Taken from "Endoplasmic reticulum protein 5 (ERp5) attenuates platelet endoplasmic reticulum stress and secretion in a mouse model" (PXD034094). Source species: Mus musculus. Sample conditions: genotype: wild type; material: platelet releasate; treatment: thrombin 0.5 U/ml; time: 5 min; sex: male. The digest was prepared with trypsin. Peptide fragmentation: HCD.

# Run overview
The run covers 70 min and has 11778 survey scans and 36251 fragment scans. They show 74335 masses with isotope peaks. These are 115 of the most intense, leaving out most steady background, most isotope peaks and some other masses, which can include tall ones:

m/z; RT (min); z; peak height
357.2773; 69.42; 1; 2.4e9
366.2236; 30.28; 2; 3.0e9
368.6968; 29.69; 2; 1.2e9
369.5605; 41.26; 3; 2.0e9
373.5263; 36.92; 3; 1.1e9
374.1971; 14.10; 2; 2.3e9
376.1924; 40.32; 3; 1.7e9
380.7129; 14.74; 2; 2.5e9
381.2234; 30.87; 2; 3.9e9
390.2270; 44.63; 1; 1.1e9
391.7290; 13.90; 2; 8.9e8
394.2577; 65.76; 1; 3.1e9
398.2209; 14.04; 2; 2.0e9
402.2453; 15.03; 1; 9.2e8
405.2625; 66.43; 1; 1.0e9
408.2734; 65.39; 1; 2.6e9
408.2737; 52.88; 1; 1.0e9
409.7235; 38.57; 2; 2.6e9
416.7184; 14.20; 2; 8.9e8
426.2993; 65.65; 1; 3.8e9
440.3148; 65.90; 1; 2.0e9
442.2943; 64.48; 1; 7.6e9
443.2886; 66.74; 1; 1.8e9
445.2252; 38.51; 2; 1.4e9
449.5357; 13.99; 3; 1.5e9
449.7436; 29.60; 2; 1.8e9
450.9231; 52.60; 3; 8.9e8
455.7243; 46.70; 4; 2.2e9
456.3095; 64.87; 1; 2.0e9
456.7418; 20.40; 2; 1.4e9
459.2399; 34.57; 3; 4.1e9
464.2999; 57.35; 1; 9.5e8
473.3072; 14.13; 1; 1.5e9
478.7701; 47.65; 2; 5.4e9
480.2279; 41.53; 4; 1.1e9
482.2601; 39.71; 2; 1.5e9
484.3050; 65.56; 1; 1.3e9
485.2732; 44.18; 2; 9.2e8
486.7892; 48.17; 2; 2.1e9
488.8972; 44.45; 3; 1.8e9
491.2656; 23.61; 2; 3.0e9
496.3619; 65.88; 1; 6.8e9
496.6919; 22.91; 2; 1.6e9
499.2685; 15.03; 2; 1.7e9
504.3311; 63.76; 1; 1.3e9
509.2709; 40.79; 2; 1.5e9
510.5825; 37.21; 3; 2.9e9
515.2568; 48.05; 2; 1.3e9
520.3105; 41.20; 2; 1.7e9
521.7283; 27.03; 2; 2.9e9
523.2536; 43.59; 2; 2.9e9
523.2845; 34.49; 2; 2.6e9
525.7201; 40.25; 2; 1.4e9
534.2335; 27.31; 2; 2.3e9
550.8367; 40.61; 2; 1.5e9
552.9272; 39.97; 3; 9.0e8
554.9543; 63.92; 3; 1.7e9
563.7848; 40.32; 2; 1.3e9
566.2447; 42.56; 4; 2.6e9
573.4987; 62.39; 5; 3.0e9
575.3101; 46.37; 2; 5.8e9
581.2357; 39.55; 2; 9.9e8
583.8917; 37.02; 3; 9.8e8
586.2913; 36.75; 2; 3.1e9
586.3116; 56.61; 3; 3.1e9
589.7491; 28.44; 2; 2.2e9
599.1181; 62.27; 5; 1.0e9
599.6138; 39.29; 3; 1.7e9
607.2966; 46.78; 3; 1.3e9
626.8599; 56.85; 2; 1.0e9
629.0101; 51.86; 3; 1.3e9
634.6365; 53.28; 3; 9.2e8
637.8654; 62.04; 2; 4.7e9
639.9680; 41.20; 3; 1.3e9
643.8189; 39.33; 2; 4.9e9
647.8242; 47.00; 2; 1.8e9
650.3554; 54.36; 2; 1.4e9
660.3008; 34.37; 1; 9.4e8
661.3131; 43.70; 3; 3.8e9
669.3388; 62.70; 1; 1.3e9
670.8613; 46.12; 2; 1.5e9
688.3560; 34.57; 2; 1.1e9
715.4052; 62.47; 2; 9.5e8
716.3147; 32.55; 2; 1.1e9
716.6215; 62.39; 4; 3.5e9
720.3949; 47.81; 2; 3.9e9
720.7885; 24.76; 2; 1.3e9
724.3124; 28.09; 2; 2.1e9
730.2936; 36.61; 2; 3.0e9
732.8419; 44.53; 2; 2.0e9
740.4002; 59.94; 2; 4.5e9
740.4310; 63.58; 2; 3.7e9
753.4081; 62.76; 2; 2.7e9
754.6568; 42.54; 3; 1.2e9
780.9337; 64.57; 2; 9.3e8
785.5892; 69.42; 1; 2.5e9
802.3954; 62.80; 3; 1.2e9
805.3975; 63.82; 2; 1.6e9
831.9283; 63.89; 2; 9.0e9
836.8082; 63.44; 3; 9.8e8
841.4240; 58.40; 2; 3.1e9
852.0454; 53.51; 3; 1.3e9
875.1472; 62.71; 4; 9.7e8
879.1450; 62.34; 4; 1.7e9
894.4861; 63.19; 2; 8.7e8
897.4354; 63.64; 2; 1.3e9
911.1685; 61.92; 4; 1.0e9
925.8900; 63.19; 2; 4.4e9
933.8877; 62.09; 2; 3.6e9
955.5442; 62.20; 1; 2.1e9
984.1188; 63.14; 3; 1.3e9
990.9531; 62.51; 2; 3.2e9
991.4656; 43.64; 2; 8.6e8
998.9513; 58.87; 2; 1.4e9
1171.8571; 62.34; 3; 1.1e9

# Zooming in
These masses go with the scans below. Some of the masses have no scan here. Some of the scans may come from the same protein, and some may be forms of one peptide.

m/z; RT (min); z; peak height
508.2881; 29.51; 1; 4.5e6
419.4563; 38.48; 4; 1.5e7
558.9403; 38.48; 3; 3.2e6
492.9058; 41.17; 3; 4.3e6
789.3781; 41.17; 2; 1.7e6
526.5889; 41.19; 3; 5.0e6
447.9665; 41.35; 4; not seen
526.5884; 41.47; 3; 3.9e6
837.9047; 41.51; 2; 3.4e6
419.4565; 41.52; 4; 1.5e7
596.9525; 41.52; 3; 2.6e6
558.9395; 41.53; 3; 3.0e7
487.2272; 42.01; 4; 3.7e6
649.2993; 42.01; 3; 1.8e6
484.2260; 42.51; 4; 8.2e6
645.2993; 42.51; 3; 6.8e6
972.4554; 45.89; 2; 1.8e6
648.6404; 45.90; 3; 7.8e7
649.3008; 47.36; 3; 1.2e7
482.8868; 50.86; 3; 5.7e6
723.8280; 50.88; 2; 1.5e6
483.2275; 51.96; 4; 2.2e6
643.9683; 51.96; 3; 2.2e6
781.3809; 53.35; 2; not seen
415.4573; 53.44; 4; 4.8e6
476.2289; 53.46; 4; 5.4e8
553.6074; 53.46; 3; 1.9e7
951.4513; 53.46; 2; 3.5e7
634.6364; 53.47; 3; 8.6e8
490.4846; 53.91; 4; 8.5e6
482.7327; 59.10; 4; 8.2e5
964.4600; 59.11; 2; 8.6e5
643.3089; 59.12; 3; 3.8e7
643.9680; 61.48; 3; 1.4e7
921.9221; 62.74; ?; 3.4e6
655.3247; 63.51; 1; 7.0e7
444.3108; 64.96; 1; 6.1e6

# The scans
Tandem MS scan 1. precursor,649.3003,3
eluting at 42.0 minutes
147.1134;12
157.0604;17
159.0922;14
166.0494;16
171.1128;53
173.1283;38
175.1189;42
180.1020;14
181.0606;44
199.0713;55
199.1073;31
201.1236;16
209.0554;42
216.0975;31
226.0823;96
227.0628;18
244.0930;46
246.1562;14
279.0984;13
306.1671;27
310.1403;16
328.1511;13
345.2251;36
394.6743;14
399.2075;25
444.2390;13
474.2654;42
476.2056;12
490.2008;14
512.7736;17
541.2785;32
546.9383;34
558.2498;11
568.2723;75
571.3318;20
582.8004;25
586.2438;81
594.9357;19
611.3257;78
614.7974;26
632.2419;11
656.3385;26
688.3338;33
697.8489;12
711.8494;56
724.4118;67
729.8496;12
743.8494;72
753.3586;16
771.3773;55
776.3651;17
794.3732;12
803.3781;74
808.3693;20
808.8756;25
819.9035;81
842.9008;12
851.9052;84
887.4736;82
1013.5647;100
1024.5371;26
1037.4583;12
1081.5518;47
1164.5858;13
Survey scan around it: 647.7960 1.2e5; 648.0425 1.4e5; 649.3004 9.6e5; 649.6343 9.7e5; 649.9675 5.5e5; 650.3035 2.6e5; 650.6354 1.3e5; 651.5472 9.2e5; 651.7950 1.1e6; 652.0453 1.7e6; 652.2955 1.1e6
Matched peaks: int VA (171.11) | y1+ (175.12) | a2+ (216.10) | b2-H2O+ (226.08) | b2+ (244.09) | y2+ (246.16) | y5++ (306.17) | int PT[Formyl]T-H2O (310.14) | int PT[Formyl]T (328.15) | y3+ (345.23) | y7++ (444.24) | y4+ (474.27) | y8++ (512.77) | y9++ (541.28) | y14+++ (568.27) | y10-CH4SO++ (582.80) | y5+ (611.33) | y10++ (614.80) | y11-CH4SO++ (656.34) | y11++ (688.33) | y6+ (724.41) | y12-H2O++ (729.85) | y13-CH4SO++ (771.38) | y13-H2O++ (794.37) | y13++ (803.38) | y14-CH4SO++ (819.90) | y14-H2O++ (842.90) | y14++ (851.91) | y7+ (887.47) | y8+ (1024.54) | y9+ (1081.55) | y10-CH4SO+ (1164.59)
Possible sequences: {"ENPT[Formyl]TFM[Oxidation]GHYLHEVAR": "uncertain, 50%", "ENPTT[Formyl]FM[Oxidation]GHYLHEVAR": "outside chance, 35%"}
The fragments leave the site open.

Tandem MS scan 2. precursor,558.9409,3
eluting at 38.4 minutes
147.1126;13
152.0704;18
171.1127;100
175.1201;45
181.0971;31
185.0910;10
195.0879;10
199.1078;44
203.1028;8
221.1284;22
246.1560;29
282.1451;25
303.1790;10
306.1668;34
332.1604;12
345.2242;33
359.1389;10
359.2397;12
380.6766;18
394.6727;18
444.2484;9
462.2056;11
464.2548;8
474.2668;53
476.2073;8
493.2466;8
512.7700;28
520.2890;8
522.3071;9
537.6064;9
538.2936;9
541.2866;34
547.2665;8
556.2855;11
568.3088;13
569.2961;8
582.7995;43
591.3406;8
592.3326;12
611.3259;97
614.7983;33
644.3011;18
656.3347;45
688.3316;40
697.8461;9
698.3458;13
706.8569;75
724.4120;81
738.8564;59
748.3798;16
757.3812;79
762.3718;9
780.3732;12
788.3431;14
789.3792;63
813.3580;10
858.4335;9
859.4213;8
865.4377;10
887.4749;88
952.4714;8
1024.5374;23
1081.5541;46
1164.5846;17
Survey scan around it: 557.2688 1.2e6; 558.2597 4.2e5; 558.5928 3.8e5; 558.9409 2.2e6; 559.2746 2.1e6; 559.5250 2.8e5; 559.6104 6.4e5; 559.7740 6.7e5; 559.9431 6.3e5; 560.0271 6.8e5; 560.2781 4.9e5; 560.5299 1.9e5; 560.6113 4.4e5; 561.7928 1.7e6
Matched peaks: a2+ (171.11) | y1+ (175.12) | b2-H2O+ (181.10) | int TT-H2O (185.09) | int GH (195.09) | b2+ (199.11) | int TT (203.10) | y2+ (246.16) | b3-H2O+ (282.15) | y5++ (306.17) | y3+ (345.22) | b7++ (394.67) | y4+ (474.27) | b8++ (476.21) | y8++ (512.77) | prec-CH4SO+++ (537.61) | y9++ (541.29) | y10-CH4SO++ (582.80) | y5+ (611.33) | y10++ (614.80) | y11-CH4SO++ (656.33) | y11++ (688.33) | y12-CH4SO++ (706.86) | y6+ (724.41) | y12++ (738.86) | y13-CH4SO++ (757.38) | y13-H2O++ (780.37) | b7+ (788.34) | y13++ (789.38) | y7+ (887.47) | y8+ (1024.54) | y9+ (1081.55) | y10-CH4SO+ (1164.58)
Possible sequences: {"PTTFM[Oxidation]GHYLHEVAR": "secure, 99%"}

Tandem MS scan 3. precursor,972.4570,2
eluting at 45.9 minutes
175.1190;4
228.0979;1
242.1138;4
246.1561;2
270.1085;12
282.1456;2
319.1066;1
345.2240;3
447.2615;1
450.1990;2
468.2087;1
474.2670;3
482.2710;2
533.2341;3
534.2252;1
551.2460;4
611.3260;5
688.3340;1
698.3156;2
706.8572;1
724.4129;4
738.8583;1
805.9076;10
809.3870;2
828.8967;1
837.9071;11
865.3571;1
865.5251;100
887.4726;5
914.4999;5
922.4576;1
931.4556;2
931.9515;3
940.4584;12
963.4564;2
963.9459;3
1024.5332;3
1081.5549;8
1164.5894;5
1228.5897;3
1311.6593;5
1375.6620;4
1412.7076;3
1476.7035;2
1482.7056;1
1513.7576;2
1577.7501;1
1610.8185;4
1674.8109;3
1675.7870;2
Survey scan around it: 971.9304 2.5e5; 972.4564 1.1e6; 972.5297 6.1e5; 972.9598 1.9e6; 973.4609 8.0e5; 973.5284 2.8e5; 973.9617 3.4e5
Compared with scan 2, the neutral mass is about 269.10 Da heavier. The peaks in common include that scan's y4+, y5+, y6+, y7+, y8+, y9+, y11++ and y12++. Shifted by that mass: scan 2's b2+ to 468.21 (b4+ here).
Matched peaks: y1+ (175.12) | a2+ (242.11) | y2+ (246.16) | b2+ (270.11) | y3+ (345.22) | b4-H2O+ (450.20) | b4+ (468.21) | y4+ (474.27) | b5-H2O+ (551.25) | y5+ (611.33) | y11++ (688.33) | b6-H2O+ (698.32) | y12-CH4SO++ (706.86) | y6+ (724.41) | y12++ (738.86) | y14-CH4SO++ (805.91) | y14-H2O++ (828.90) | y14++ (837.91) | y7+ (887.47) | prec-CH4SO++ (940.46) | prec-H2O++ (963.46) | prec-NH3++ (963.95) | y8+ (1024.53) | y9+ (1081.55) | y10-CH4SO+ (1164.59) | y10+ (1228.59) | y11-CH4SO+ (1311.66) | y11+ (1375.66) | y12-CH4SO+ (1412.71) | y12+ (1476.70) | y13-CH4SO+ (1513.76) | y13+ (1577.75) | y14-CH4SO+ (1610.82) | y14+ (1674.81)
Possible sequences: {"[Delta:H(2)C(2)]-ENPTTFM[Oxidation]GHYLHEVAR": "probable, 85%"}

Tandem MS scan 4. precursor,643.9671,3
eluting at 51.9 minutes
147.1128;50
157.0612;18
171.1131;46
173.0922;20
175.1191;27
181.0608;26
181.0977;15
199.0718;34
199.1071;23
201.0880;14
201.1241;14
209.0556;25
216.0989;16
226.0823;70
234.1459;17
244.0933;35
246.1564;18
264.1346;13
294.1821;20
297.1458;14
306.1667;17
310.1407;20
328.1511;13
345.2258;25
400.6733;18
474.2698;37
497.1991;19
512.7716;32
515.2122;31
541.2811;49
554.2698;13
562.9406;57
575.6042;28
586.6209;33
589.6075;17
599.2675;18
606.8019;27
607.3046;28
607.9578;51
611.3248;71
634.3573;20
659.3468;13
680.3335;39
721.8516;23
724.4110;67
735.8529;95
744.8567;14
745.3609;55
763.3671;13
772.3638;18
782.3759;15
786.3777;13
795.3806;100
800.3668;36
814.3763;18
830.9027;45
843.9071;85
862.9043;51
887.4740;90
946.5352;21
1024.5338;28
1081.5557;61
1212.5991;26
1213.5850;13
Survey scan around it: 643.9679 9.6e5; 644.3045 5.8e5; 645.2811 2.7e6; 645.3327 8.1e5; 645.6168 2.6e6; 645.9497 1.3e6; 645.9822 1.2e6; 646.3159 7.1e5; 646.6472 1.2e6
Compared with scan 3, this peptide measures about 14.02 Da lighter. Recurring here: scan 3's y2+, y3+, y4+, y5+, y6+, y7+, y8+ and y9+.
Matched peaks: int VA (171.11) | y1+ (175.12) | int PT-H2O (181.10) | int PT (199.11) | a2+ (216.10) | b2-H2O+ (226.08) | b2+ (244.09) | y2+ (246.16) | y5++ (306.17) | int PTT[Formyl]-H2O (310.14) | int PTT[Formyl] (328.15) | y3+ (345.23) | y4+ (474.27) | y8++ (512.77) | y9++ (541.28) | y14+++ (562.94) | y10++ (606.80) | y10++ M+1 (607.30) | y5+ (611.32) | y11++ (680.33) | y6+ (724.41) | y12-H2O++ (735.85) | y12++ (744.86) | y13-H2O++ (786.38) | y13++ (795.38) | y14++ (843.91) | y7+ (887.47) | y8+ (1024.53) | y9+ (1081.56) | y10+ (1212.60)
Possible sequences: {"ENPTT[Formyl]FMGHYLHEVAR": "probable, 85%"}

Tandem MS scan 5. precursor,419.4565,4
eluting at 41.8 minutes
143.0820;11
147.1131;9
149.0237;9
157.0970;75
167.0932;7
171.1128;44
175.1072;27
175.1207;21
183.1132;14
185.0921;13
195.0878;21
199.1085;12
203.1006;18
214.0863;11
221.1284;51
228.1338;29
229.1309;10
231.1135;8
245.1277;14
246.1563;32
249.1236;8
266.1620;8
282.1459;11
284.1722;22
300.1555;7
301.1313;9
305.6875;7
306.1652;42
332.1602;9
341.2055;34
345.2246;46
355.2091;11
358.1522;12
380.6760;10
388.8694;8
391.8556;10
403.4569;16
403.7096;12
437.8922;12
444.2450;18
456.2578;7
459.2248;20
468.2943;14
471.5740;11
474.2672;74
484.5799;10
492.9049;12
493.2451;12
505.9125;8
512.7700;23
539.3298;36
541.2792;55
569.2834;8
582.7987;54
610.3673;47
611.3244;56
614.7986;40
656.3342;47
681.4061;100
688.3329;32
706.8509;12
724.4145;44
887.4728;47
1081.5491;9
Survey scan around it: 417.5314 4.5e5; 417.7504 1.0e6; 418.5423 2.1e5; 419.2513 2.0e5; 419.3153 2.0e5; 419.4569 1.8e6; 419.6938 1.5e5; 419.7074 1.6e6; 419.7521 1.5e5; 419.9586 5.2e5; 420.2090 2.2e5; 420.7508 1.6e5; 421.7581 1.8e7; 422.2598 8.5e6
The same neutral mass as scan 2, in a different charge state, but 3 min later. Shared peaks include that scan's y5++, y6+, y7+, y8++, y9+, y9++, y10++ and y11++.
Matched peaks: int GH-CO (167.09) | a2+ (171.11) | int TT-CO (175.11) | y1+ (175.12) | int TT-H2O (185.09) | int GH (195.09) | b2+ (199.11) | int TT (203.10) | int TF-CO (221.13) | y2-NH3+ (229.13) | int TF-H2O (231.11) | y2+ (246.16) | int TF (249.12) | b3-H2O+ (282.15) | b3+ (300.16) | int HY (301.13) | y5++ (306.17) | y3+ (345.22) | int GHY (358.15) | prec-CH4SO++++ (403.46) | prec-CH4SO++++ M+1 (403.71) | y7++ (444.25) | y4-H2O+ (456.26) | y11+++ (459.22) | y4+ (474.27) | y12+++ (492.90) | y8++ (512.77) | y9++ (541.28) | y10-CH4SO++ (582.80) | y5+ (611.32) | y10++ (614.80) | y11-CH4SO++ (656.33) | y11++ (688.33) | y6+ (724.41) | y7+ (887.47) | y9+ (1081.55)
Possible sequences: {"PTTFM[Oxidation]GHYLHEVAR": "secure, 99%"}

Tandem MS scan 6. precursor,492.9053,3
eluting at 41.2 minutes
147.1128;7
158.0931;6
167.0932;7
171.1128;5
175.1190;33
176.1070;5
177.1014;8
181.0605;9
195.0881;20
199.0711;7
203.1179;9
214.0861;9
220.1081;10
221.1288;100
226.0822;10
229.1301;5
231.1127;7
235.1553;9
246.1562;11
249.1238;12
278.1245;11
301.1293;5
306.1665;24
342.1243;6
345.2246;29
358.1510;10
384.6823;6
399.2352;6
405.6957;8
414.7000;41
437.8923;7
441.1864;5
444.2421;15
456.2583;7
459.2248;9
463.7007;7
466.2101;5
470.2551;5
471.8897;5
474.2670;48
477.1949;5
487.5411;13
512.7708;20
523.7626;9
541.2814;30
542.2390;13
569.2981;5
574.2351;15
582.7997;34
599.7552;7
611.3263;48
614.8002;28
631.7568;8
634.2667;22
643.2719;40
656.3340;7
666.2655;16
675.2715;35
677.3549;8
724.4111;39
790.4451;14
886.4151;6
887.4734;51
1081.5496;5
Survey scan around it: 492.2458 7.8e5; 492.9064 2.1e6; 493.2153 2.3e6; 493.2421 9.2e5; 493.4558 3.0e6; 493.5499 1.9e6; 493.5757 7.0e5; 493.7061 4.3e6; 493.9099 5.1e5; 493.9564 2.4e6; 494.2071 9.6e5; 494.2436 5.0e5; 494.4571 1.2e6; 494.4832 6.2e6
Against scan 5, this peptide measures about 198.10 Da lighter. Shared peaks include that scan's y6+, y7+, y7++, y8++, y9+, y9++, y10++ and y11+++.
Matched peaks: y1-NH3+ (158.09) | int GH-CO (167.09) | int VA (171.11) | y1+ (175.12) | int GH (195.09) | a2+ (221.13) | y2-NH3+ (229.13) | b2-H2O+ (231.11) | y2+ (246.16) | b2+ (249.12) | int HY (301.13) | y5++ (306.17) | int M[Oxidation]GH (342.12) | y3+ (345.22) | int GHY (358.15) | y7++ (444.24) | y4-H2O+ (456.26) | y11+++ (459.22) | y4+ (474.27) | y8++ (512.77) | y9++ (541.28) | y10-CH4SO++ (582.80) | y5+ (611.33) | y10++ (614.80) | y6+ (724.41) | y7+ (887.47) | y9+ (1081.55)
Possible sequences: {"TFM[Oxidation]GHYLHEVAR": "secure, 99%"}

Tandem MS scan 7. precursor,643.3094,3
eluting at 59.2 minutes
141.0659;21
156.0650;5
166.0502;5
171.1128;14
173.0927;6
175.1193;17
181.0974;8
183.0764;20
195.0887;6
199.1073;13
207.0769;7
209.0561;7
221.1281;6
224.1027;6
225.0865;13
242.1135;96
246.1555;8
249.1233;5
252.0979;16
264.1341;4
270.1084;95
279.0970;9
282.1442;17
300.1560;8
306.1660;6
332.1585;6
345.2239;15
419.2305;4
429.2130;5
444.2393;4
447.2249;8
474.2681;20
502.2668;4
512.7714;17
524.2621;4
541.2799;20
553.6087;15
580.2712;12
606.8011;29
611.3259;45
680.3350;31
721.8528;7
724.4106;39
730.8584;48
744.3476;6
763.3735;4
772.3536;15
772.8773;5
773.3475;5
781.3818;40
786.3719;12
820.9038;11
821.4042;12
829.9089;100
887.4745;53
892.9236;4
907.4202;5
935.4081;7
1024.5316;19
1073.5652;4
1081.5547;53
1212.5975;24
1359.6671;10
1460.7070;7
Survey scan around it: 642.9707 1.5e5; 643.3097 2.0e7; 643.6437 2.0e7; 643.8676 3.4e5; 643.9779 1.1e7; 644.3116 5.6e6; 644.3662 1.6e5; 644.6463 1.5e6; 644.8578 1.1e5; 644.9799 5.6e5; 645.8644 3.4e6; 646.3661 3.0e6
Against scan 3, this peptide measures about 15.99 Da lighter. Recurring here: scan 3's y2+, y3+, y4+, y5+, y6+, y7+, y8+ and y9+. Shifted by that mass, divided by the ion's charge: scan 3's y10+ to 1212.60, y11+ to 1359.67, y11++ to 680.34, y12+ to 1460.71, y12++ to 730.86.
Matched peaks: b1+ (156.07) | int VA (171.11) | y1+ (175.12) | int PT-H2O (181.10) | int GH (195.09) | int PT (199.11) | int TF-CO (221.13) | a2+ (242.11) | y2+ (246.16) | int TF (249.12) | b2-H2O+ (252.10) | b2+ (270.11) | int PTT-H2O (282.14) | int PTT (300.16) | y5++ (306.17) | y3+ (345.22) | y7++ (444.24) | int PTTF (447.22) | y4+ (474.27) | y8++ (512.77) | y9++ (541.28) | y14+++ (553.61) | y10++ (606.80) | y5+ (611.33) | y11++ (680.34) | y12-H2O++ (721.85) | y6+ (724.41) | y12++ (730.86) | y13++ (781.38) | y14-H2O++ (820.90) | y14-H2O++ M+1 (821.40) | y14++ (829.91) | y7+ (887.47) | y8+ (1024.53) | y9+ (1081.55) | y10+ (1212.60) | y11+ (1359.67) | y12+ (1460.71)
Possible sequences: {"[Delta:H(2)C(2)]-ENPTTFMGHYLHEVAR": "probable, 85%"}

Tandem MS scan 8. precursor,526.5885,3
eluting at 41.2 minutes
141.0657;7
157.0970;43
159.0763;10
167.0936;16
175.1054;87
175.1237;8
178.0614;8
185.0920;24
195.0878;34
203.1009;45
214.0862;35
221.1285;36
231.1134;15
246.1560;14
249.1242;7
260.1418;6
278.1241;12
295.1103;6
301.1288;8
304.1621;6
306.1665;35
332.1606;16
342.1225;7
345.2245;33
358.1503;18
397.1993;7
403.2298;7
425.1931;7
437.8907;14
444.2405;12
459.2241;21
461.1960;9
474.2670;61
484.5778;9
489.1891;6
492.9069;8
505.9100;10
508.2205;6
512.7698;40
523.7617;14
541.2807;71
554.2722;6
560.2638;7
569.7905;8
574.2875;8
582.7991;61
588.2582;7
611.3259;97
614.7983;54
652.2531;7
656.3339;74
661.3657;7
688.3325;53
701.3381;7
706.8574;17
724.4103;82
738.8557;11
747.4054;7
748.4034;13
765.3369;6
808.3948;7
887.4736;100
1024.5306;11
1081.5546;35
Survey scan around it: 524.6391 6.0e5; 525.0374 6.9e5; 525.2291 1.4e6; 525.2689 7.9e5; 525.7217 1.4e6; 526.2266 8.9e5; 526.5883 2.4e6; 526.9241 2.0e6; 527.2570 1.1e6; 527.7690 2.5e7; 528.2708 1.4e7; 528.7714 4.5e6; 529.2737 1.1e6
Against scan 5, this peptide measures about 97.05 Da lighter. The peaks in common include that scan's y7++, y8++, y9+, y9++, y10++, y11++, y11+++ and y12+++. Shifted by that mass: that scan's b3+ to 203.10 (b2+ here).
Matched peaks: int GH-CO (167.09) | a2+ (175.11) | b2-H2O+ (185.09) | int GH (195.09) | b2+ (203.10) | int TF-CO (221.13) | int TF-H2O (231.11) | y2+ (246.16) | int TF (249.12) | int FM[Oxidation] (295.11) | int HY (301.13) | y5++ (306.17) | b3-H2O+ (332.16) | int M[Oxidation]GH (342.12) | y3+ (345.22) | int GHY (358.15) | y7++ (444.24) | y11+++ (459.22) | y4+ (474.27) | int FM[Oxidation]GH (489.19) | y12+++ (492.91) | y8++ (512.77) | y9++ (541.28) | y10-CH4SO++ (582.80) | y5+ (611.33) | y10++ (614.80) | y11-CH4SO++ (656.33) | y11++ (688.33) | y12-CH4SO++ (706.86) | y6+ (724.41) | y12++ (738.86) | y7+ (887.47) | y8+ (1024.53) | y9+ (1081.55)
Possible sequences: {"TTFM[Oxidation]GHYLHEVAR": "secure, 99%"}

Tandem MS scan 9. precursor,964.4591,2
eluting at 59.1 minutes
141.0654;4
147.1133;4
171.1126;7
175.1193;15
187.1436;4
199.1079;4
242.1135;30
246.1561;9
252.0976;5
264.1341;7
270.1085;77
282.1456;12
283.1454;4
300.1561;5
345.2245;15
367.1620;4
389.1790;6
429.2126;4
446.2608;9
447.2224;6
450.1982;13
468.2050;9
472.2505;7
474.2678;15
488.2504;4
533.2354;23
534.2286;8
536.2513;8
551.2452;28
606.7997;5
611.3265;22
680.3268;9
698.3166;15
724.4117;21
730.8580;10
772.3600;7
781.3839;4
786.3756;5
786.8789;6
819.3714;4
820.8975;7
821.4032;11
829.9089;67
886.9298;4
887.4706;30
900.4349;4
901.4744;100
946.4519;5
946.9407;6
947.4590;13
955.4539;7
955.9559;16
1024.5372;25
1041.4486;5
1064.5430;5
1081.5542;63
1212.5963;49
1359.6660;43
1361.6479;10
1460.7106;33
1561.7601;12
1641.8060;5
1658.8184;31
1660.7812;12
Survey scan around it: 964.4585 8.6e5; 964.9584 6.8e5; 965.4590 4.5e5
Same neutral mass as scan 7, in a different charge state and at about the same time. Shared peaks include scan 7's y9+, y10+, y10++, y11+, y12+, y12++, y13++ and y14++.
Matched peaks: int VA (171.11) | y1+ (175.12) | int PT (199.11) | a2+ (242.11) | y2+ (246.16) | b2-H2O+ (252.10) | b2+ (270.11) | int PTT-H2O (282.15) | int PTT (300.16) | y3+ (345.22) | b3+ (367.16) | int PTTF (447.22) | b4-H2O+ (450.20) | b4+ (468.21) | y4+ (474.27) | b5-H2O+ (551.25) | y10++ (606.80) | y5+ (611.33) | b6-H2O+ (698.32) | y6+ (724.41) | y12++ (730.86) | y13++ (781.38) | y14-H2O++ (820.90) | y14-NH3++ (821.40) | y14++ (829.91) | y15++ (886.93) | y7+ (887.47) | prec-H2O++ (955.45) | prec-NH3++ (955.96) | y8+ (1024.54) | b9+ (1041.45) | y9+ (1081.55) | y10+ (1212.60) | y11+ (1359.67) | y12+ (1460.71) | y13+ (1561.76) | y14+ (1658.82)
Possible sequences: {"[Delta:H(2)C(2)]-ENPTTFMGHYLHEVAR": "probable, 90%"}

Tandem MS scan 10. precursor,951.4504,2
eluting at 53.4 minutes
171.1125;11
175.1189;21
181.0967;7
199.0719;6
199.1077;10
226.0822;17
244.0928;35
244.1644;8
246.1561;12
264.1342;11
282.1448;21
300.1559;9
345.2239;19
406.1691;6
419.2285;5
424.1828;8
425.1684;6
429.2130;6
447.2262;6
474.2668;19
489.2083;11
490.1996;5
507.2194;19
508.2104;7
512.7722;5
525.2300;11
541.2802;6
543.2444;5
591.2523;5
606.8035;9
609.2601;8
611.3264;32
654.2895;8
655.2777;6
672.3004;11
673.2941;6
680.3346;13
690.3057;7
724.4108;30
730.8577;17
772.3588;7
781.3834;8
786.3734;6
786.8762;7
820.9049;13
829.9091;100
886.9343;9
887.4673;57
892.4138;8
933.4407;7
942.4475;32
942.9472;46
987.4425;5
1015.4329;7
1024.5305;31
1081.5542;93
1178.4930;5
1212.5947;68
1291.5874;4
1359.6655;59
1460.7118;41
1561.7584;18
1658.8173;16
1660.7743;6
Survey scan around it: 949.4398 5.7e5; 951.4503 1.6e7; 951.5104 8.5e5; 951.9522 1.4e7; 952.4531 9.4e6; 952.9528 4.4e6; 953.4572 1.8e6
Compared with scan 9, this peptide measures about 26.02 Da lighter. Recurring here: that scan's y11+, y12+, y12++, y13+, y13++, y14+, y14++ and y15++. Shifted by that mass: scan 9's b2+ to 244.09, b9+ to 1015.43.
Matched peaks: int VA (171.11) | y1+ (175.12) | int PT-H2O (181.10) | int PT (199.11) | b2-H2O+ (226.08) | b2+ (244.09) | y2+ (246.16) | int PTT-H2O (282.14) | int PTT (300.16) | y3+ (345.22) | b4-H2O+ (424.18) | b4-NH3+ (425.17) | int PTTF (447.23) | y4+ (474.27) | y8++ (512.77) | b5-H2O+ (525.23) | y9++ (541.28) | b5+ (543.24) | y10++ (606.80) | y5+ (611.33) | b6-H2O+ (672.30) | y11++ (680.33) | b6+ (690.31) | y6+ (724.41) | y12++ (730.86) | y13++ (781.38) | y14-H2O++ (820.90) | y14++ (829.91) | y15++ (886.93) | y7+ (887.47) | prec-H2O++ (942.45) | prec-NH3++ (942.95) | b9+ (1015.43) | y8+ (1024.53) | y9+ (1081.55) | b10+ (1178.49) | y10+ (1212.59) | b11+ (1291.59) | y11+ (1359.67) | y12+ (1460.71) | y13+ (1561.76) | y14+ (1658.82)
Possible sequences: {"ENPTTFMGHYLHEVAR": "secure, 99%"}

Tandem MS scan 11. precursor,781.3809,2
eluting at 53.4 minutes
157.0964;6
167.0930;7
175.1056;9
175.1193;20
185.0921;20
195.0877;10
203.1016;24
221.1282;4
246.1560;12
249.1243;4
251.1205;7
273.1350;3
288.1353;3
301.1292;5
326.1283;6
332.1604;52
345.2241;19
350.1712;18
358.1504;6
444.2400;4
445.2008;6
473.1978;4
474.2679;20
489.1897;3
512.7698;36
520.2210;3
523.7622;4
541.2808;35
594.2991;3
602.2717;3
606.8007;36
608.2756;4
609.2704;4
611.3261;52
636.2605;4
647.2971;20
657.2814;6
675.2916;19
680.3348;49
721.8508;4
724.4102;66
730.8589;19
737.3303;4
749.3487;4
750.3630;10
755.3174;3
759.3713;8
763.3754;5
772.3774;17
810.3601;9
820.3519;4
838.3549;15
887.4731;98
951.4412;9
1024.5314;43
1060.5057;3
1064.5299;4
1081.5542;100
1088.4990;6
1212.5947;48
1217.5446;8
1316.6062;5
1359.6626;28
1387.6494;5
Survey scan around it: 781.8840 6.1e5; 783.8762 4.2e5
Compared with scan 8, the neutral mass is about 16.00 Da lighter. The peaks in common include scan 8's y5+, y6+, y7+, y7++, y8+, y8++, y9+ and y9++. Moved by the same mass, divided by the ion's charge: that scan's y10++ to 606.80, y11++ to 680.33, y12++ to 730.86.
Matched peaks: int GH-CO (167.09) | a2+ (175.11) | y1+ (175.12) | b2-H2O+ (185.09) | int GH (195.09) | b2+ (203.10) | int TF-CO (221.13) | y2+ (246.16) | int TF (249.12) | int HY-CO (273.14) | int HY (301.13) | int MGH (326.13) | b3-H2O+ (332.16) | y3+ (345.22) | b3+ (350.17) | int GHY (358.15) | y7++ (444.24) | int FMGH (473.20) | y4+ (474.27) | int MGHY (489.19) | y8++ (512.77) | b5-H2O+ (520.22) | y9++ (541.28) | y5-NH3+ (594.30) | y10++ (606.80) | b10++ (609.27) | y5+ (611.33) | a6+ (647.30) | b6-H2O+ (657.28) | b6+ (675.29) | y11++ (680.33) | y12-H2O++ (721.85) | y6+ (724.41) | y12++ (730.86) | prec-H2O++ (772.38) | a7+ (810.36) | b7-H2O+ (820.35) | b7+ (838.35) | y7+ (887.47) | b8+ (951.44) | y8+ (1024.53) | a9+ (1060.51) | y9-NH3+ (1064.53) | y9+ (1081.55) | b9+ (1088.50) | y10+ (1212.59) | b10+ (1217.54) | b11+ (1316.61) | y11+ (1359.66) | b12+ (1387.65)
Possible sequences: {"TTFMGHYLHEVAR": "secure, 99%"}

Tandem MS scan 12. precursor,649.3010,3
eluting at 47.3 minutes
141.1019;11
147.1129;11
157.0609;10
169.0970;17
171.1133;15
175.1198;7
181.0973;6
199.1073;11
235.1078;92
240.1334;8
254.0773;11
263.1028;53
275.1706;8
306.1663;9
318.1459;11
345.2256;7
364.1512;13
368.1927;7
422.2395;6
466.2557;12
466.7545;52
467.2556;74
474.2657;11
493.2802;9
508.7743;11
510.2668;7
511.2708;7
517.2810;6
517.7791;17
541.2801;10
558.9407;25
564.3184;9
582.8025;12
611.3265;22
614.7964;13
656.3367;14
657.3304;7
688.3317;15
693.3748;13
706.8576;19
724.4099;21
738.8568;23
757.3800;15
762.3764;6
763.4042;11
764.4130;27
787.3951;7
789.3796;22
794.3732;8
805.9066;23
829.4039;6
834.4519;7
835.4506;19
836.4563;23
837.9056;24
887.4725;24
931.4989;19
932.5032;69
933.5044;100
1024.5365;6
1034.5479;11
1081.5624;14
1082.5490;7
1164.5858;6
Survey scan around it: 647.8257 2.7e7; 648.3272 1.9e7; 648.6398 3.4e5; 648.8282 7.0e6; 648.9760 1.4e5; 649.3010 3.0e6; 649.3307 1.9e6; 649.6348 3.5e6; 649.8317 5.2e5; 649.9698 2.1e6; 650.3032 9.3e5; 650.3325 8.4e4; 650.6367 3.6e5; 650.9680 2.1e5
Compared with scan 4, this peptide measures about 16.00 Da heavier. Shared peaks include scan 4's y4+, y5+, y5++, y6+, y7+, y8+, y9+ and y9++. Shifted by that mass, divided by the ion's charge: that scan's y10++ to 614.80, y11++ to 688.33.
Matched peaks: y1+ (175.12) | b2-H2O+ (254.08) | y5++ (306.17) | y3+ (345.23) | y4+ (474.27) | y9++ (541.28) | y14+++ (558.94) | y10-CH4SO++ (582.80) | y5+ (611.33) | y10++ (614.80) | y11-CH4SO++ (656.34) | y11++ (688.33) | y12-CH4SO++ (706.86) | y6+ (724.41) | y12++ (738.86) | y13-CH4SO++ (757.38) | y13++ (789.38) | y14-CH4SO++ (805.91) | y14++ (837.91) | y7+ (887.47) | y8+ (1024.54) | y9+ (1081.56) | y10-CH4SO+ (1164.59)
Possible sequences: {"[Formyl]-ENPTTFM[Oxidation]GHYLHEVAR": "favoured, 80%"}

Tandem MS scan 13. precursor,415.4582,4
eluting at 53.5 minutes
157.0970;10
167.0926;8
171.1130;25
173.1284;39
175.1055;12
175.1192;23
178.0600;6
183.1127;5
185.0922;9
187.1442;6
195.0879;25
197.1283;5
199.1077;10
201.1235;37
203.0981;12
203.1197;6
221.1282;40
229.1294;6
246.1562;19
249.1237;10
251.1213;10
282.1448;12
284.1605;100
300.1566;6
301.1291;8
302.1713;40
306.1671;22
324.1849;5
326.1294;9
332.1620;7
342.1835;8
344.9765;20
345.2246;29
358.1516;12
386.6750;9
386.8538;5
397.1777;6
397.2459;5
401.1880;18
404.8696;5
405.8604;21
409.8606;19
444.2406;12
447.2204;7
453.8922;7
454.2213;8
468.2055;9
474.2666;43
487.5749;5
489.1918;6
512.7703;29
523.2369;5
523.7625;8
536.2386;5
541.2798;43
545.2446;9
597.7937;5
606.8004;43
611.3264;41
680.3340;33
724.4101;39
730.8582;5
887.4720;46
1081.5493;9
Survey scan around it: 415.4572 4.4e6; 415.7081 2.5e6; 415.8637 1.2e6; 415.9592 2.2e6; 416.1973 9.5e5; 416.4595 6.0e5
Relative to scan 5, the neutral mass is about 15.99 Da lighter. Shared peaks include that scan's y5+, y5++, y6+, y7+, y7++, y8++, y9+ and y9++. Moved by the same mass, divided by the ion's charge: that scan's y10++ to 606.80, y11++ to 680.33, y11+++ to 453.89, y12+++ to 487.57.
Matched peaks: int GH-CO (167.09) | a2+ (171.11) | y1+ (175.12) | int GH (195.09) | b2+ (199.11) | int TF-CO (221.13) | y2-NH3+ (229.13) | y2+ (246.16) | int TF (249.12) | b3-H2O+ (282.14) | b3+ (300.16) | int HY (301.13) | y5++ (306.17) | int MGH (326.13) | y8+++ (342.18) | y3+ (345.22) | int GHY (358.15) | b7++ (386.68) | y10+++ (404.87) | y7++ (444.24) | b4+ (447.22) | y11+++ (453.89) | b8++ (468.21) | y4+ (474.27) | y12+++ (487.57) | int MGHY (489.19) | y8++ (512.77) | y9++ (541.28) | y10-H2O++ (597.79) | y10++ (606.80) | y5+ (611.33) | y11++ (680.33) | y6+ (724.41) | y12++ (730.86) | y7+ (887.47) | y9+ (1081.55)
Possible sequences: {"PTTFMGHYLHEVAR": "secure, 99%"}

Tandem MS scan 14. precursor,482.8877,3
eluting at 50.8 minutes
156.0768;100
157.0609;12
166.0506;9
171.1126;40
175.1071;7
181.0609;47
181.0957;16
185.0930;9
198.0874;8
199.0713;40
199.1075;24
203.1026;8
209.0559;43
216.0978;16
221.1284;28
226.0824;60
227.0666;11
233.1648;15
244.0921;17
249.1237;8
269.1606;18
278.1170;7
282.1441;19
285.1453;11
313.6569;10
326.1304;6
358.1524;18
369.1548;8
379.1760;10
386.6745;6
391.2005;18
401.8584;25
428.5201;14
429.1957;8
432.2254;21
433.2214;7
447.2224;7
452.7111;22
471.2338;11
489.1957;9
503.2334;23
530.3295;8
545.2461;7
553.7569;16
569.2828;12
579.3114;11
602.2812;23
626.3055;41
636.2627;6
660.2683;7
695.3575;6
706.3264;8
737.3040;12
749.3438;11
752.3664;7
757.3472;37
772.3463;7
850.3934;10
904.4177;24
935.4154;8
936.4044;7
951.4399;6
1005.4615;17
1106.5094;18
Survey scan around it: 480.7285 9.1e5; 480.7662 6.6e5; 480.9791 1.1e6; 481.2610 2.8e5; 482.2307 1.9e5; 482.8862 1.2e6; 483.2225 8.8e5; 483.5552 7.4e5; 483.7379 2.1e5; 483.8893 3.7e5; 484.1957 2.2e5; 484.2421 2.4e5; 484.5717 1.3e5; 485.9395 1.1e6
Against scan 10, the neutral mass is about 455.24 Da lighter. The peaks in common include that scan's b2+. Moved by the same mass, divided by the ion's charge: that scan's y5+ to 156.08 (y1+ here), y6+ to 269.16 (y2+ here), y7+ to 432.23 (y3+ here), y8+ to 569.28 (y4+ here), y8++ to 285.15 (y4++ here).
Matched peaks: y1+ (156.08) | int PT-CO (171.11) | int TT-CO (175.11) | int PT-H2O (181.10) | int TT-H2O (185.09) | int PT (199.11) | int TT (203.10) | a2+ (216.10) | int TF-CO (221.13) | b2-H2O+ (226.08) | b2-NH3+ (227.07) | b2+ (244.09) | int TF (249.12) | y2+ (269.16) | y4++ (285.15) | y5++ (313.66) | int MGH (326.13) | int GHY (358.15) | y6++ (379.18) | y10+++ (401.86) | y3+ (432.23) | int PTTF (447.22) | y7++ (452.71) | int GHYL (471.23) | y8++ (503.23) | y9++ (553.76) | y4+ (569.28) | y10++ (602.28) | y5+ (626.31) | y6+ (757.35) | y7+ (904.42) | y8+ (1005.46) | y9+ (1106.51)
Possible sequences: {"ENPTTFMGHYLH": "secure, 99%"}

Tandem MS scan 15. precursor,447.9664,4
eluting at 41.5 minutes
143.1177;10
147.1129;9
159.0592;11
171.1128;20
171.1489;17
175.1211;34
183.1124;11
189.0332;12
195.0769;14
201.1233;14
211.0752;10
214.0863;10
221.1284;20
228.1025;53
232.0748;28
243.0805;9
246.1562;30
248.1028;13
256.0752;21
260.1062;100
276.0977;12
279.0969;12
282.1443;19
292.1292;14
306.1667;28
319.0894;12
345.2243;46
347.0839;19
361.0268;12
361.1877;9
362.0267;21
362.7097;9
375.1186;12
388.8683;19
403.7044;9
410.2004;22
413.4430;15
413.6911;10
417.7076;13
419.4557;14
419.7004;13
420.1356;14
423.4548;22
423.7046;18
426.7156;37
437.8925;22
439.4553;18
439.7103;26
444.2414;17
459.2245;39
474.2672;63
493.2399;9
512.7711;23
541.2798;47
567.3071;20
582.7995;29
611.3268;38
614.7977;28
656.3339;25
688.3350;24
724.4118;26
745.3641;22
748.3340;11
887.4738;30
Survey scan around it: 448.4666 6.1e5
Compared with scan 2, this peptide measures about 114.04 Da heavier. Shared peaks include scan 2's y5+, y5++, y6+, y7+, y8++, y9++, y10++ and y11++.
Matched peaks: y1+ (175.12) | b2-NH3+ (195.08) | y2+ (246.16) | y5++ (306.17) | y3+ (345.22) | y9+++ (361.19) | y6++ (362.71) | y10+++ (410.20) | y14++++ (419.46) | y7++ (444.24) | y11+++ (459.22) | y4+ (474.27) | y8++ (512.77) | y9++ (541.28) | y10-CH4SO++ (582.80) | y5+ (611.33) | y10++ (614.80) | y11-CH4SO++ (656.33) | y11++ (688.34) | y6+ (724.41) | y7+ (887.47)
Possible sequences: {"NPTTFM[Oxidation]GHYLHEVAR": "secure, 99%"}

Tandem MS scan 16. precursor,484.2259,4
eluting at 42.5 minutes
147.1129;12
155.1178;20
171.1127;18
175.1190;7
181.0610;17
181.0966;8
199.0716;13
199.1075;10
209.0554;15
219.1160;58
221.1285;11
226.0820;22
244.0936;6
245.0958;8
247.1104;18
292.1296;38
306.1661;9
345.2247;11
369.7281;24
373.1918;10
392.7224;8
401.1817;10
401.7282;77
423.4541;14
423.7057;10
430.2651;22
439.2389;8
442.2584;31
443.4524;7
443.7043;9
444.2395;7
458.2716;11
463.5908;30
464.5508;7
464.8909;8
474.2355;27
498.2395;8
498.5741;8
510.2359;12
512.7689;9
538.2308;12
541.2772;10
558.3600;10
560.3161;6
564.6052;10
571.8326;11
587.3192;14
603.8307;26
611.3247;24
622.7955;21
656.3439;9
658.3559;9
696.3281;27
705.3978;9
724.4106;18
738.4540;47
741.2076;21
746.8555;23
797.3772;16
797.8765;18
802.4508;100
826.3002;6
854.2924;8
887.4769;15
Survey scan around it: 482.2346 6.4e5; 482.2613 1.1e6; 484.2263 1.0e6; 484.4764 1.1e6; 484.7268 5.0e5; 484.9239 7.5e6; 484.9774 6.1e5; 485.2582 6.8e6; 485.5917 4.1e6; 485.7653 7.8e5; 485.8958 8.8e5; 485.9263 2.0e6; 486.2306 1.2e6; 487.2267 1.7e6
Relative to scan 10, the neutral mass is about 31.99 Da heavier. Shared peaks include that scan's b2+, y1+, y3+, y5+, y6+, y7+, y8++ and y9++. Moved by the same mass, divided by the ion's charge: that scan's y10++ to 622.80, y11++ to 696.33, y12++ to 746.86, y13++ to 797.38.
Matched peaks: y1+ (175.12) | b2-H2O+ (226.08) | b2+ (244.09) | y5++ (306.17) | y3+ (345.22) | y14++++ (423.45) | y14++++ M+1 (423.71) | y7++ (444.24) | y11+++ (464.55) | y12+++ (498.24) | y12+++ M+1 (498.57) | y8++ (512.77) | y9++ (541.28) | y5+ (611.32) | y10++ (622.80) | y11++ (696.33) | y6+ (724.41) | y12++ (746.86) | y13++ (797.38) | y13++ M+1 (797.88) | y7+ (887.48)
Possible sequences: {"ENPTTFM[Dioxidation]GHYLHEVAR": "probable, 90%"}

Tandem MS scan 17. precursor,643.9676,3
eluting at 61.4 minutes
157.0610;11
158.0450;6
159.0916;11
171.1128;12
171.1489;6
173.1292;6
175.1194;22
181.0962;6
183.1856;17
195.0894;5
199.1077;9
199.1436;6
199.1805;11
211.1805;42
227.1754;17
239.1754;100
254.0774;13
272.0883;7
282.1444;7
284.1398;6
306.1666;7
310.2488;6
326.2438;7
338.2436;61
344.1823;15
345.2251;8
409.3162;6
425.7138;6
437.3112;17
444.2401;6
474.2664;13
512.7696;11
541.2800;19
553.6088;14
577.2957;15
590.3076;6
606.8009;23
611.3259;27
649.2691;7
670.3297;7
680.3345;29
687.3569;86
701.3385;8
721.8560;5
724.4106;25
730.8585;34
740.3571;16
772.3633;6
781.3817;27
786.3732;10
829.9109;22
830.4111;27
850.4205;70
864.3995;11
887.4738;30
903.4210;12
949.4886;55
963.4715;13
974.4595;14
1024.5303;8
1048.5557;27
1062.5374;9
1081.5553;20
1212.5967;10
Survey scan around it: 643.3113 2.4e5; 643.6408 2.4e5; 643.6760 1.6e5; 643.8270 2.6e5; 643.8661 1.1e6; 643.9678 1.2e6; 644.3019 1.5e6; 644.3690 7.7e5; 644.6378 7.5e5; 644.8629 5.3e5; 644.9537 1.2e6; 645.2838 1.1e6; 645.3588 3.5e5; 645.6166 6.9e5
The same precursor as scan 4, but 9 min later. A modification may sit on another residue here, which would move the fragments between the two sites. Shared peaks include that scan's y7+, y8+, y8++, y9+, y9++, y10+, y10++ and y11++.
Matched peaks: b1+ (158.05) | y1+ (175.12) | b2-H2O+ (254.08) | b2+ (272.09) | y5++ (306.17) | y3+ (345.23) | y7++ (444.24) | y4+ (474.27) | y8++ (512.77) | y9++ (541.28) | y14+++ (553.61) | y10++ (606.80) | y5+ (611.33) | y11++ (680.33) | y12-H2O++ (721.86) | y6+ (724.41) | y12++ (730.86) | y13++ (781.38) | y14++ (829.91) | y14++ M+1 (830.41) | y7+ (887.47) | y8+ (1024.53) | y9+ (1081.56) | y10+ (1212.60)
Possible sequences: {"[Formyl]-ENPTTFMGHYLHEVAR": "probable, 85%"}

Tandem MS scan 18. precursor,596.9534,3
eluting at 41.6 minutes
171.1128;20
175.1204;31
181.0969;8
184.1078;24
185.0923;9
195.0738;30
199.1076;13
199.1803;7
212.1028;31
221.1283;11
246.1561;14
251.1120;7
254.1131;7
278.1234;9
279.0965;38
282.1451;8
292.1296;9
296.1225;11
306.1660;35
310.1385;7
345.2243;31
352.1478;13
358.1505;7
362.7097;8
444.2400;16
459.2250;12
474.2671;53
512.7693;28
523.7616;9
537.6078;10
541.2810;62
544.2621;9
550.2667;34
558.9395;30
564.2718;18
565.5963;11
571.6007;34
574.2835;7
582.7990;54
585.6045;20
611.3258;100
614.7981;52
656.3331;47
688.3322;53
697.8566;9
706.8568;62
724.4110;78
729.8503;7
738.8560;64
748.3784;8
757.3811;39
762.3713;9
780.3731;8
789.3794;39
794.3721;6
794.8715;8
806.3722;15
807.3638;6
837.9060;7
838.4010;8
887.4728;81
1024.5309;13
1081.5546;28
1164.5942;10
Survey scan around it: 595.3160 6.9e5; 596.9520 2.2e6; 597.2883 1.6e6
Same neutral mass as scan 15, in a different charge state and at about the same time. The peaks in common include scan 15's y6+, y6++, y7+, y7++, y8++, y9++, y10++ and y11++.
Matched peaks: int VA (171.11) | y1+ (175.12) | int PT-H2O (181.10) | a2+ (184.11) | b2-NH3+ (195.07) | int PT (199.11) | b2+ (212.10) | y2+ (246.16) | b3-NH3+ (296.12) | y5++ (306.17) | y3+ (345.22) | int GHY (358.15) | y6++ (362.71) | y7++ (444.24) | y4+ (474.27) | y8++ (512.77) | y9++ (541.28) | y14+++ (558.94) | y10-CH4SO++ (582.80) | y5+ (611.33) | y10++ (614.80) | y11-CH4SO++ (656.33) | y11++ (688.33) | y12-CH4SO++ (706.86) | y6+ (724.41) | y12-H2O++ (729.85) | y12++ (738.86) | y13-CH4SO++ (757.38) | y13-H2O++ (780.37) | y13++ (789.38) | y14++ (837.91) | y14++ M+1 (838.40) | y7+ (887.47) | y8+ (1024.53) | y9+ (1081.55) | y10-CH4SO+ (1164.59)
Possible sequences: {"NPTTFM[Oxidation]GHYLHEVAR": "secure, 99%"}

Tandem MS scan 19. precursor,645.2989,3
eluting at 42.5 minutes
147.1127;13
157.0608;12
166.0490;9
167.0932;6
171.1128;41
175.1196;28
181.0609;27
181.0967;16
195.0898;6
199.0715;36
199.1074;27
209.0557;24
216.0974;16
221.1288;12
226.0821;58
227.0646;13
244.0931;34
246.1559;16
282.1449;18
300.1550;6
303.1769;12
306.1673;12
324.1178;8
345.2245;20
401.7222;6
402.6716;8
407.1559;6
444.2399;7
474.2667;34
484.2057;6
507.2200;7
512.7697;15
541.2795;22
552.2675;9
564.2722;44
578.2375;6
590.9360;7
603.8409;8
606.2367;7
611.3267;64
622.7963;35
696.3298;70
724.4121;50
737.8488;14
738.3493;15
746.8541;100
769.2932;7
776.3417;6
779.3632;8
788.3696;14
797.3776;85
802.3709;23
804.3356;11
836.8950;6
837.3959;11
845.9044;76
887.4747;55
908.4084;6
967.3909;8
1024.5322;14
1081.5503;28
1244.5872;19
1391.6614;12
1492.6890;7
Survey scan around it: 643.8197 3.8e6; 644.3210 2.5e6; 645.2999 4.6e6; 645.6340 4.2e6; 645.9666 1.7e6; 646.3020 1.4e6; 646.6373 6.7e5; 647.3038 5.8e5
Same neutral mass as scan 16, in a different charge state and at about the same time. Shared peaks include that scan's y7+, y7++, y8++, y9++, y10++, y11++, y12++ and y13++.
Matched peaks: int GH-CO (167.09) | int VA (171.11) | y1+ (175.12) | int PT-H2O (181.10) | int GH (195.09) | int PT (199.11) | a2+ (216.10) | b2-H2O+ (226.08) | b2-NH3+ (227.06) | b2+ (244.09) | y2+ (246.16) | int PTT-H2O (282.14) | int PTT (300.16) | y5++ (306.17) | b3-NH3+ (324.12) | y3+ (345.22) | y7++ (444.24) | y4+ (474.27) | y8++ (512.77) | y9++ (541.28) | y14+++ (564.27) | y5+ (611.33) | y10++ (622.80) | y11++ (696.33) | y6+ (724.41) | y12-H2O++ (737.85) | y12-H2O++ M+1 (738.35) | y12++ (746.85) | y13-H2O++ (788.37) | y13++ (797.38) | y14-H2O++ (836.90) | y14-NH3++ (837.40) | y14++ (845.90) | y7+ (887.47) | y8+ (1024.53) | y9+ (1081.55) | y10+ (1244.59) | y11+ (1391.66) | y12+ (1492.69)
Possible sequences: {"ENPTTFM[Dioxidation]GHYLHEVAR": "probable, 90%"}

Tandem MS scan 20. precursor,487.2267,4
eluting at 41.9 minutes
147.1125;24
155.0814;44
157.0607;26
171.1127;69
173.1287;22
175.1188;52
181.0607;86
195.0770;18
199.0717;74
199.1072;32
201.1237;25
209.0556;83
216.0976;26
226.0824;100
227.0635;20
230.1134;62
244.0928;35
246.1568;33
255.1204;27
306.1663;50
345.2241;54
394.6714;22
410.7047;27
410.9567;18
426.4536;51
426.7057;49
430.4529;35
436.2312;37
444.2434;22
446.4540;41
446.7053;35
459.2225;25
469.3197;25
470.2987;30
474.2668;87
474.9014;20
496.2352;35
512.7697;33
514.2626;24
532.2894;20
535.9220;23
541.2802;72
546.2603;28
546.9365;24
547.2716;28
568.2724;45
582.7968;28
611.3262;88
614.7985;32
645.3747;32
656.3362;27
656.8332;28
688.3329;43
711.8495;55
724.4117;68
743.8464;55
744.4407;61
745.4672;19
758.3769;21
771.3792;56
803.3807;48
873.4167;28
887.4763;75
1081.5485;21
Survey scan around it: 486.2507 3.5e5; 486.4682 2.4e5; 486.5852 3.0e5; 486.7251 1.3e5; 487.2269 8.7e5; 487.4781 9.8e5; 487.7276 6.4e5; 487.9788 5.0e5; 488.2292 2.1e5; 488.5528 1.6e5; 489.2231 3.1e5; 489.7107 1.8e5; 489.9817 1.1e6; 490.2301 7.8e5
Matched peaks: int VA (171.11) | y1+ (175.12) | int PT (199.11) | a2+ (216.10) | b2-H2O+ (226.08) | b2-NH3+ (227.06) | b2+ (244.09) | y2+ (246.16) | y5++ (306.17) | y3+ (345.22) | y14++++ (426.45) | y14++++ M+1 (426.71) | y7++ (444.24) | y11+++ (459.22) | y4+ (474.27) | y8++ (512.77) | y13+++ (535.92) | y9++ (541.28) | y14+++ (568.27) | y10-CH4SO++ (582.80) | y5+ (611.33) | y10++ (614.80) | y11-CH4SO++ (656.34) | y11-CH4SO++ M+1 (656.83) | y11++ (688.33) | y6+ (724.41) | y12-H2O++ (743.85) | y13-CH4SO++ (771.38) | y13++ (803.38) | y7+ (887.48) | y9+ (1081.55)
Possible sequences: {"ENPTT[Formyl]FM[Oxidation]GHYLHEVAR": "uncertain, 45%", "ENPT[Formyl]TFM[Oxidation]GHYLHEVAR": "uncertain, 40%"}
The fragments leave the site open.

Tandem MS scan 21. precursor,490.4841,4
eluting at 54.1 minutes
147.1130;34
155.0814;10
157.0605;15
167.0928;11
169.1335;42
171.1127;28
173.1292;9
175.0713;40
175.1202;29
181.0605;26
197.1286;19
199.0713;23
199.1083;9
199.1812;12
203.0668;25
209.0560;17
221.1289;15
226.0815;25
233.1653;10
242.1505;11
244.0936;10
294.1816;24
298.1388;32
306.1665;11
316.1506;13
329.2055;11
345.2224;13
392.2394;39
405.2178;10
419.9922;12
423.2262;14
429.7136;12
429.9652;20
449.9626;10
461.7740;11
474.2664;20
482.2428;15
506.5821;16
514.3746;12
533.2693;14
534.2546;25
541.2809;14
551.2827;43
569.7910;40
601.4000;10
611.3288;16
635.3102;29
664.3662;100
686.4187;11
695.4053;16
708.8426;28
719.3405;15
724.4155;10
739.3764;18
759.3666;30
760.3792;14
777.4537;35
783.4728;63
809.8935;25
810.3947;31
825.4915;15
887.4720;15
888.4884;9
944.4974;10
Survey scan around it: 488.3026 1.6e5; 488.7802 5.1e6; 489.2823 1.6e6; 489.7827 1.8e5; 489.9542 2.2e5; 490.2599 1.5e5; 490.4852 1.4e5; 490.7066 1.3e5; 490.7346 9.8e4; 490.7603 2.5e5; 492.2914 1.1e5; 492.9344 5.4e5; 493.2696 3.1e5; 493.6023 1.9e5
Against scan 10, the neutral mass is about 57.02 Da heavier. Shared peaks include scan 10's b2+, y1+, y3+, y4+, y5+, y6+ and y7+. Moved by the same mass, divided by the ion's charge: scan 10's y8++ to 541.28, y9++ to 569.79, y10++ to 635.31, y11++ to 708.84, y12++ to 759.37.
Matched peaks: y1+ (175.12) | b2-H2O+ (226.08) | b2+ (244.09) | y5++ (306.17) | y3+ (345.22) | y14++++ (429.71) | y14++++ M+1 (429.97) | y4+ (474.27) | y12+++ (506.58) | y8++ (541.28) | y9++ (569.79) | y5+ (611.33) | y10++ (635.31) | y11++ (708.84) | y6+ (724.42) | y12++ (759.37) | y13++ (809.89) | y13++ M+1 (810.39) | y7+ (887.47)
Possible sequences: {"ENPTTFMGH[Carbamidomethyl]YLHEVAR": "favoured, 75%"}

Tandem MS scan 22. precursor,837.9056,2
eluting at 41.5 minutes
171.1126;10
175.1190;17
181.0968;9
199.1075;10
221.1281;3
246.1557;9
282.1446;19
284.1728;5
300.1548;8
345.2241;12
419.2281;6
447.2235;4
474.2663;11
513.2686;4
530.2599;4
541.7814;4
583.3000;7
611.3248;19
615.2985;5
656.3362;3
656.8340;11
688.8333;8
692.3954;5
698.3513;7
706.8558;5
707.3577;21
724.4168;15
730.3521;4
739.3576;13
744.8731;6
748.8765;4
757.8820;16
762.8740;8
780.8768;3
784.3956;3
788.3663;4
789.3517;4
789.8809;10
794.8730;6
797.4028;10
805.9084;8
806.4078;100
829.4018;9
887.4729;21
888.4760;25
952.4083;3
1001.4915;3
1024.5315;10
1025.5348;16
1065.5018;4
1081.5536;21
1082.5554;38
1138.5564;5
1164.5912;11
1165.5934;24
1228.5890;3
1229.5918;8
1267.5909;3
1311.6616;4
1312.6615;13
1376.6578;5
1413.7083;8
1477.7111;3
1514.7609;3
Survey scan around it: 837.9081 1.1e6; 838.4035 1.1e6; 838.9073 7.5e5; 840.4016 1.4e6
Same neutral mass as scan 5, in a different charge state and at about the same time. Recurring here: scan 5's b3+, y1+, y2+, y3+, y4+, y5+, y7+ and y9+.
Matched peaks: a2+ (171.11) | y1+ (175.12) | b2-H2O+ (181.10) | b2+ (199.11) | y2+ (246.16) | b3-H2O+ (282.14) | b3+ (300.15) | y3+ (345.22) | a4+ (419.23) | b4+ (447.22) | y4+ (474.27) | b5-CH4SO+ (530.26) | y5+ (611.32) | prec-CH4SO++ (805.91) | y7+ (887.47) | y8+ (1024.53) | y9+ (1081.55) | y10-CH4SO+ (1164.59) | y10+ (1228.59) | y11-CH4SO+ (1311.66)
Possible sequences: {"PTTFM[Oxidation]GHYLHEVAR": "secure, 99%"}

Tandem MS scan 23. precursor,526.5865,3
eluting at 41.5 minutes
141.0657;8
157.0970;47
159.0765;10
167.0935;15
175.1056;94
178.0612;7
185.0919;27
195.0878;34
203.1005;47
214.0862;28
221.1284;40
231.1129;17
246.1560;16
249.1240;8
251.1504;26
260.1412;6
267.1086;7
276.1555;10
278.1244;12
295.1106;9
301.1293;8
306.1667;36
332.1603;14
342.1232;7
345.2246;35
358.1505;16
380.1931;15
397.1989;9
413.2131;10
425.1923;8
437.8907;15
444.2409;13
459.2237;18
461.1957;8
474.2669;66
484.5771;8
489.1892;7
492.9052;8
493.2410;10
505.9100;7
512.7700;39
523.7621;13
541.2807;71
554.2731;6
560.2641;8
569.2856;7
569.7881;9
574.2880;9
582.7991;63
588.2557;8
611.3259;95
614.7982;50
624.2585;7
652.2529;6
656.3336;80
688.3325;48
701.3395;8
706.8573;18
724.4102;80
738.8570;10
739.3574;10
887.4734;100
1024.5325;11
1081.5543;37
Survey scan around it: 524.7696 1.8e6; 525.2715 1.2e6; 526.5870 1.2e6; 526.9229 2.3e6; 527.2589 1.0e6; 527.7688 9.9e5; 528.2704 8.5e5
Same precursor as scan 8 and at about the same time. The peaks in common include scan 8's y8++, y9+, y9++, y10++, y11++, y11+++, y12++ and y12+++.
Matched peaks: int GH-CO (167.09) | a2+ (175.11) | b2-H2O+ (185.09) | int GH (195.09) | b2+ (203.10) | int TF-CO (221.13) | int TF-H2O (231.11) | y2+ (246.16) | int TF (249.12) | int LH (251.15) | int HE (267.11) | int FM[Oxidation] (295.11) | int HY (301.13) | y5++ (306.17) | b3-H2O+ (332.16) | int M[Oxidation]GH (342.12) | y3+ (345.22) | int GHY (358.15) | int LHE (380.19) | y7++ (444.24) | y11+++ (459.22) | y4+ (474.27) | int FM[Oxidation]GH (489.19) | y12+++ (492.91) | y12+++ M+1 (493.24) | y8++ (512.77) | y9++ (541.28) | y10-CH4SO++ (582.80) | y5+ (611.33) | y10++ (614.80) | y11-CH4SO++ (656.33) | y11++ (688.33) | y12-CH4SO++ (706.86) | y6+ (724.41) | y12++ (738.86) | y12++ M+1 (739.36) | y7+ (887.47) | y8+ (1024.53) | y9+ (1081.55)
Possible sequences: {"TTFM[Oxidation]GHYLHEVAR": "secure, 99%"}

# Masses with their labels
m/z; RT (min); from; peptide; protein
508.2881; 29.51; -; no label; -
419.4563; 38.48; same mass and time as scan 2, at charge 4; PTTFM[Oxidation]GHYLHEVAR; Alb
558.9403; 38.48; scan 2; PTTFM[Oxidation]GHYLHEVAR; Alb
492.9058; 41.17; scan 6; TFM[Oxidation]GHYLHEVAR; Alb
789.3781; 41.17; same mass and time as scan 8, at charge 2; TTFM[Oxidation]GHYLHEVAR; Alb
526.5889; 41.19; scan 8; TTFM[Oxidation]GHYLHEVAR; Alb
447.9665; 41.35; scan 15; NPTTFM[Oxidation]GHYLHEVAR; Alb
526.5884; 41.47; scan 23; TTFM[Oxidation]GHYLHEVAR; Alb
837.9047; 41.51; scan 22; PTTFM[Oxidation]GHYLHEVAR; Alb
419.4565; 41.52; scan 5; PTTFM[Oxidation]GHYLHEVAR; Alb
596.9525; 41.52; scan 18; NPTTFM[Oxidation]GHYLHEVAR; Alb
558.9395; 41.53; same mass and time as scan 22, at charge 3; PTTFM[Oxidation]GHYLHEVAR; Alb
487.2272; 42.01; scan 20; ENPTT[Formyl]FM[Oxidation]GHYLHEVAR (site uncertain); Alb
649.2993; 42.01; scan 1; ENPT[Formyl]TFM[Oxidation]GHYLHEVAR (site uncertain); Alb
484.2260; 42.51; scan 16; ENPTTFM[Dioxidation]GHYLHEVAR; Alb
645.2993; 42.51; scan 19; ENPTTFM[Dioxidation]GHYLHEVAR; Alb
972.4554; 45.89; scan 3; [Delta:H(2)C(2)]-ENPTTFM[Oxidation]GHYLHEVAR; Alb
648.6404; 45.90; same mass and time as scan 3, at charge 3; [Delta:H(2)C(2)]-ENPTTFM[Oxidation]GHYLHEVAR; Alb
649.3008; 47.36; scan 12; [Formyl]-ENPTTFM[Oxidation]GHYLHEVAR (uncertain); Alb, if the peptide is right
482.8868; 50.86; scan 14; ENPTTFMGHYLH; Alb
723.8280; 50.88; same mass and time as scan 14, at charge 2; ENPTTFMGHYLH; Alb
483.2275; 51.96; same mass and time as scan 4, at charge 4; ENPTT[Formyl]FMGHYLHEVAR; Alb
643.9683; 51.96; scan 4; ENPTT[Formyl]FMGHYLHEVAR; Alb
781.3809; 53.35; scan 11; TTFMGHYLHEVAR; Alb
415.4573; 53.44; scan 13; PTTFMGHYLHEVAR; Alb
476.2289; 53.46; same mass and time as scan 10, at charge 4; ENPTTFMGHYLHEVAR; Alb
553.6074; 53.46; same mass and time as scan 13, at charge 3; PTTFMGHYLHEVAR; Alb
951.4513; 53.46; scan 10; ENPTTFMGHYLHEVAR; Alb
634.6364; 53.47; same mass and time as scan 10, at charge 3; ENPTTFMGHYLHEVAR; Alb
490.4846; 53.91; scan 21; ENPTTFMGH[Carbamidomethyl]YLHEVAR (uncertain); Alb, if the peptide is right
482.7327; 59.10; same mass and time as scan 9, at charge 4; [Delta:H(2)C(2)]-ENPTTFMGHYLHEVAR; Alb
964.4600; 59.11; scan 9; [Delta:H(2)C(2)]-ENPTTFMGHYLHEVAR; Alb
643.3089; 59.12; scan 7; [Delta:H(2)C(2)]-ENPTTFMGHYLHEVAR; Alb
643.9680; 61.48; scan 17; [Formyl]-ENPTTFMGHYLHEVAR; Alb
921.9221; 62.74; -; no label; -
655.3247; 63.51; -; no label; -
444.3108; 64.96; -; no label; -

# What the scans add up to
- Scans 1, 2, 3, 4, 5, 6, 7, 8, 9, 10, 11, 13, 14, 15, 16, 17, 18, 19, 20, 22 and 23: 6 peptides of Albumin (Alb, P07724). These scans cover residues 153-168 of its 608 residues. Scans 12 and 21 may belong here too.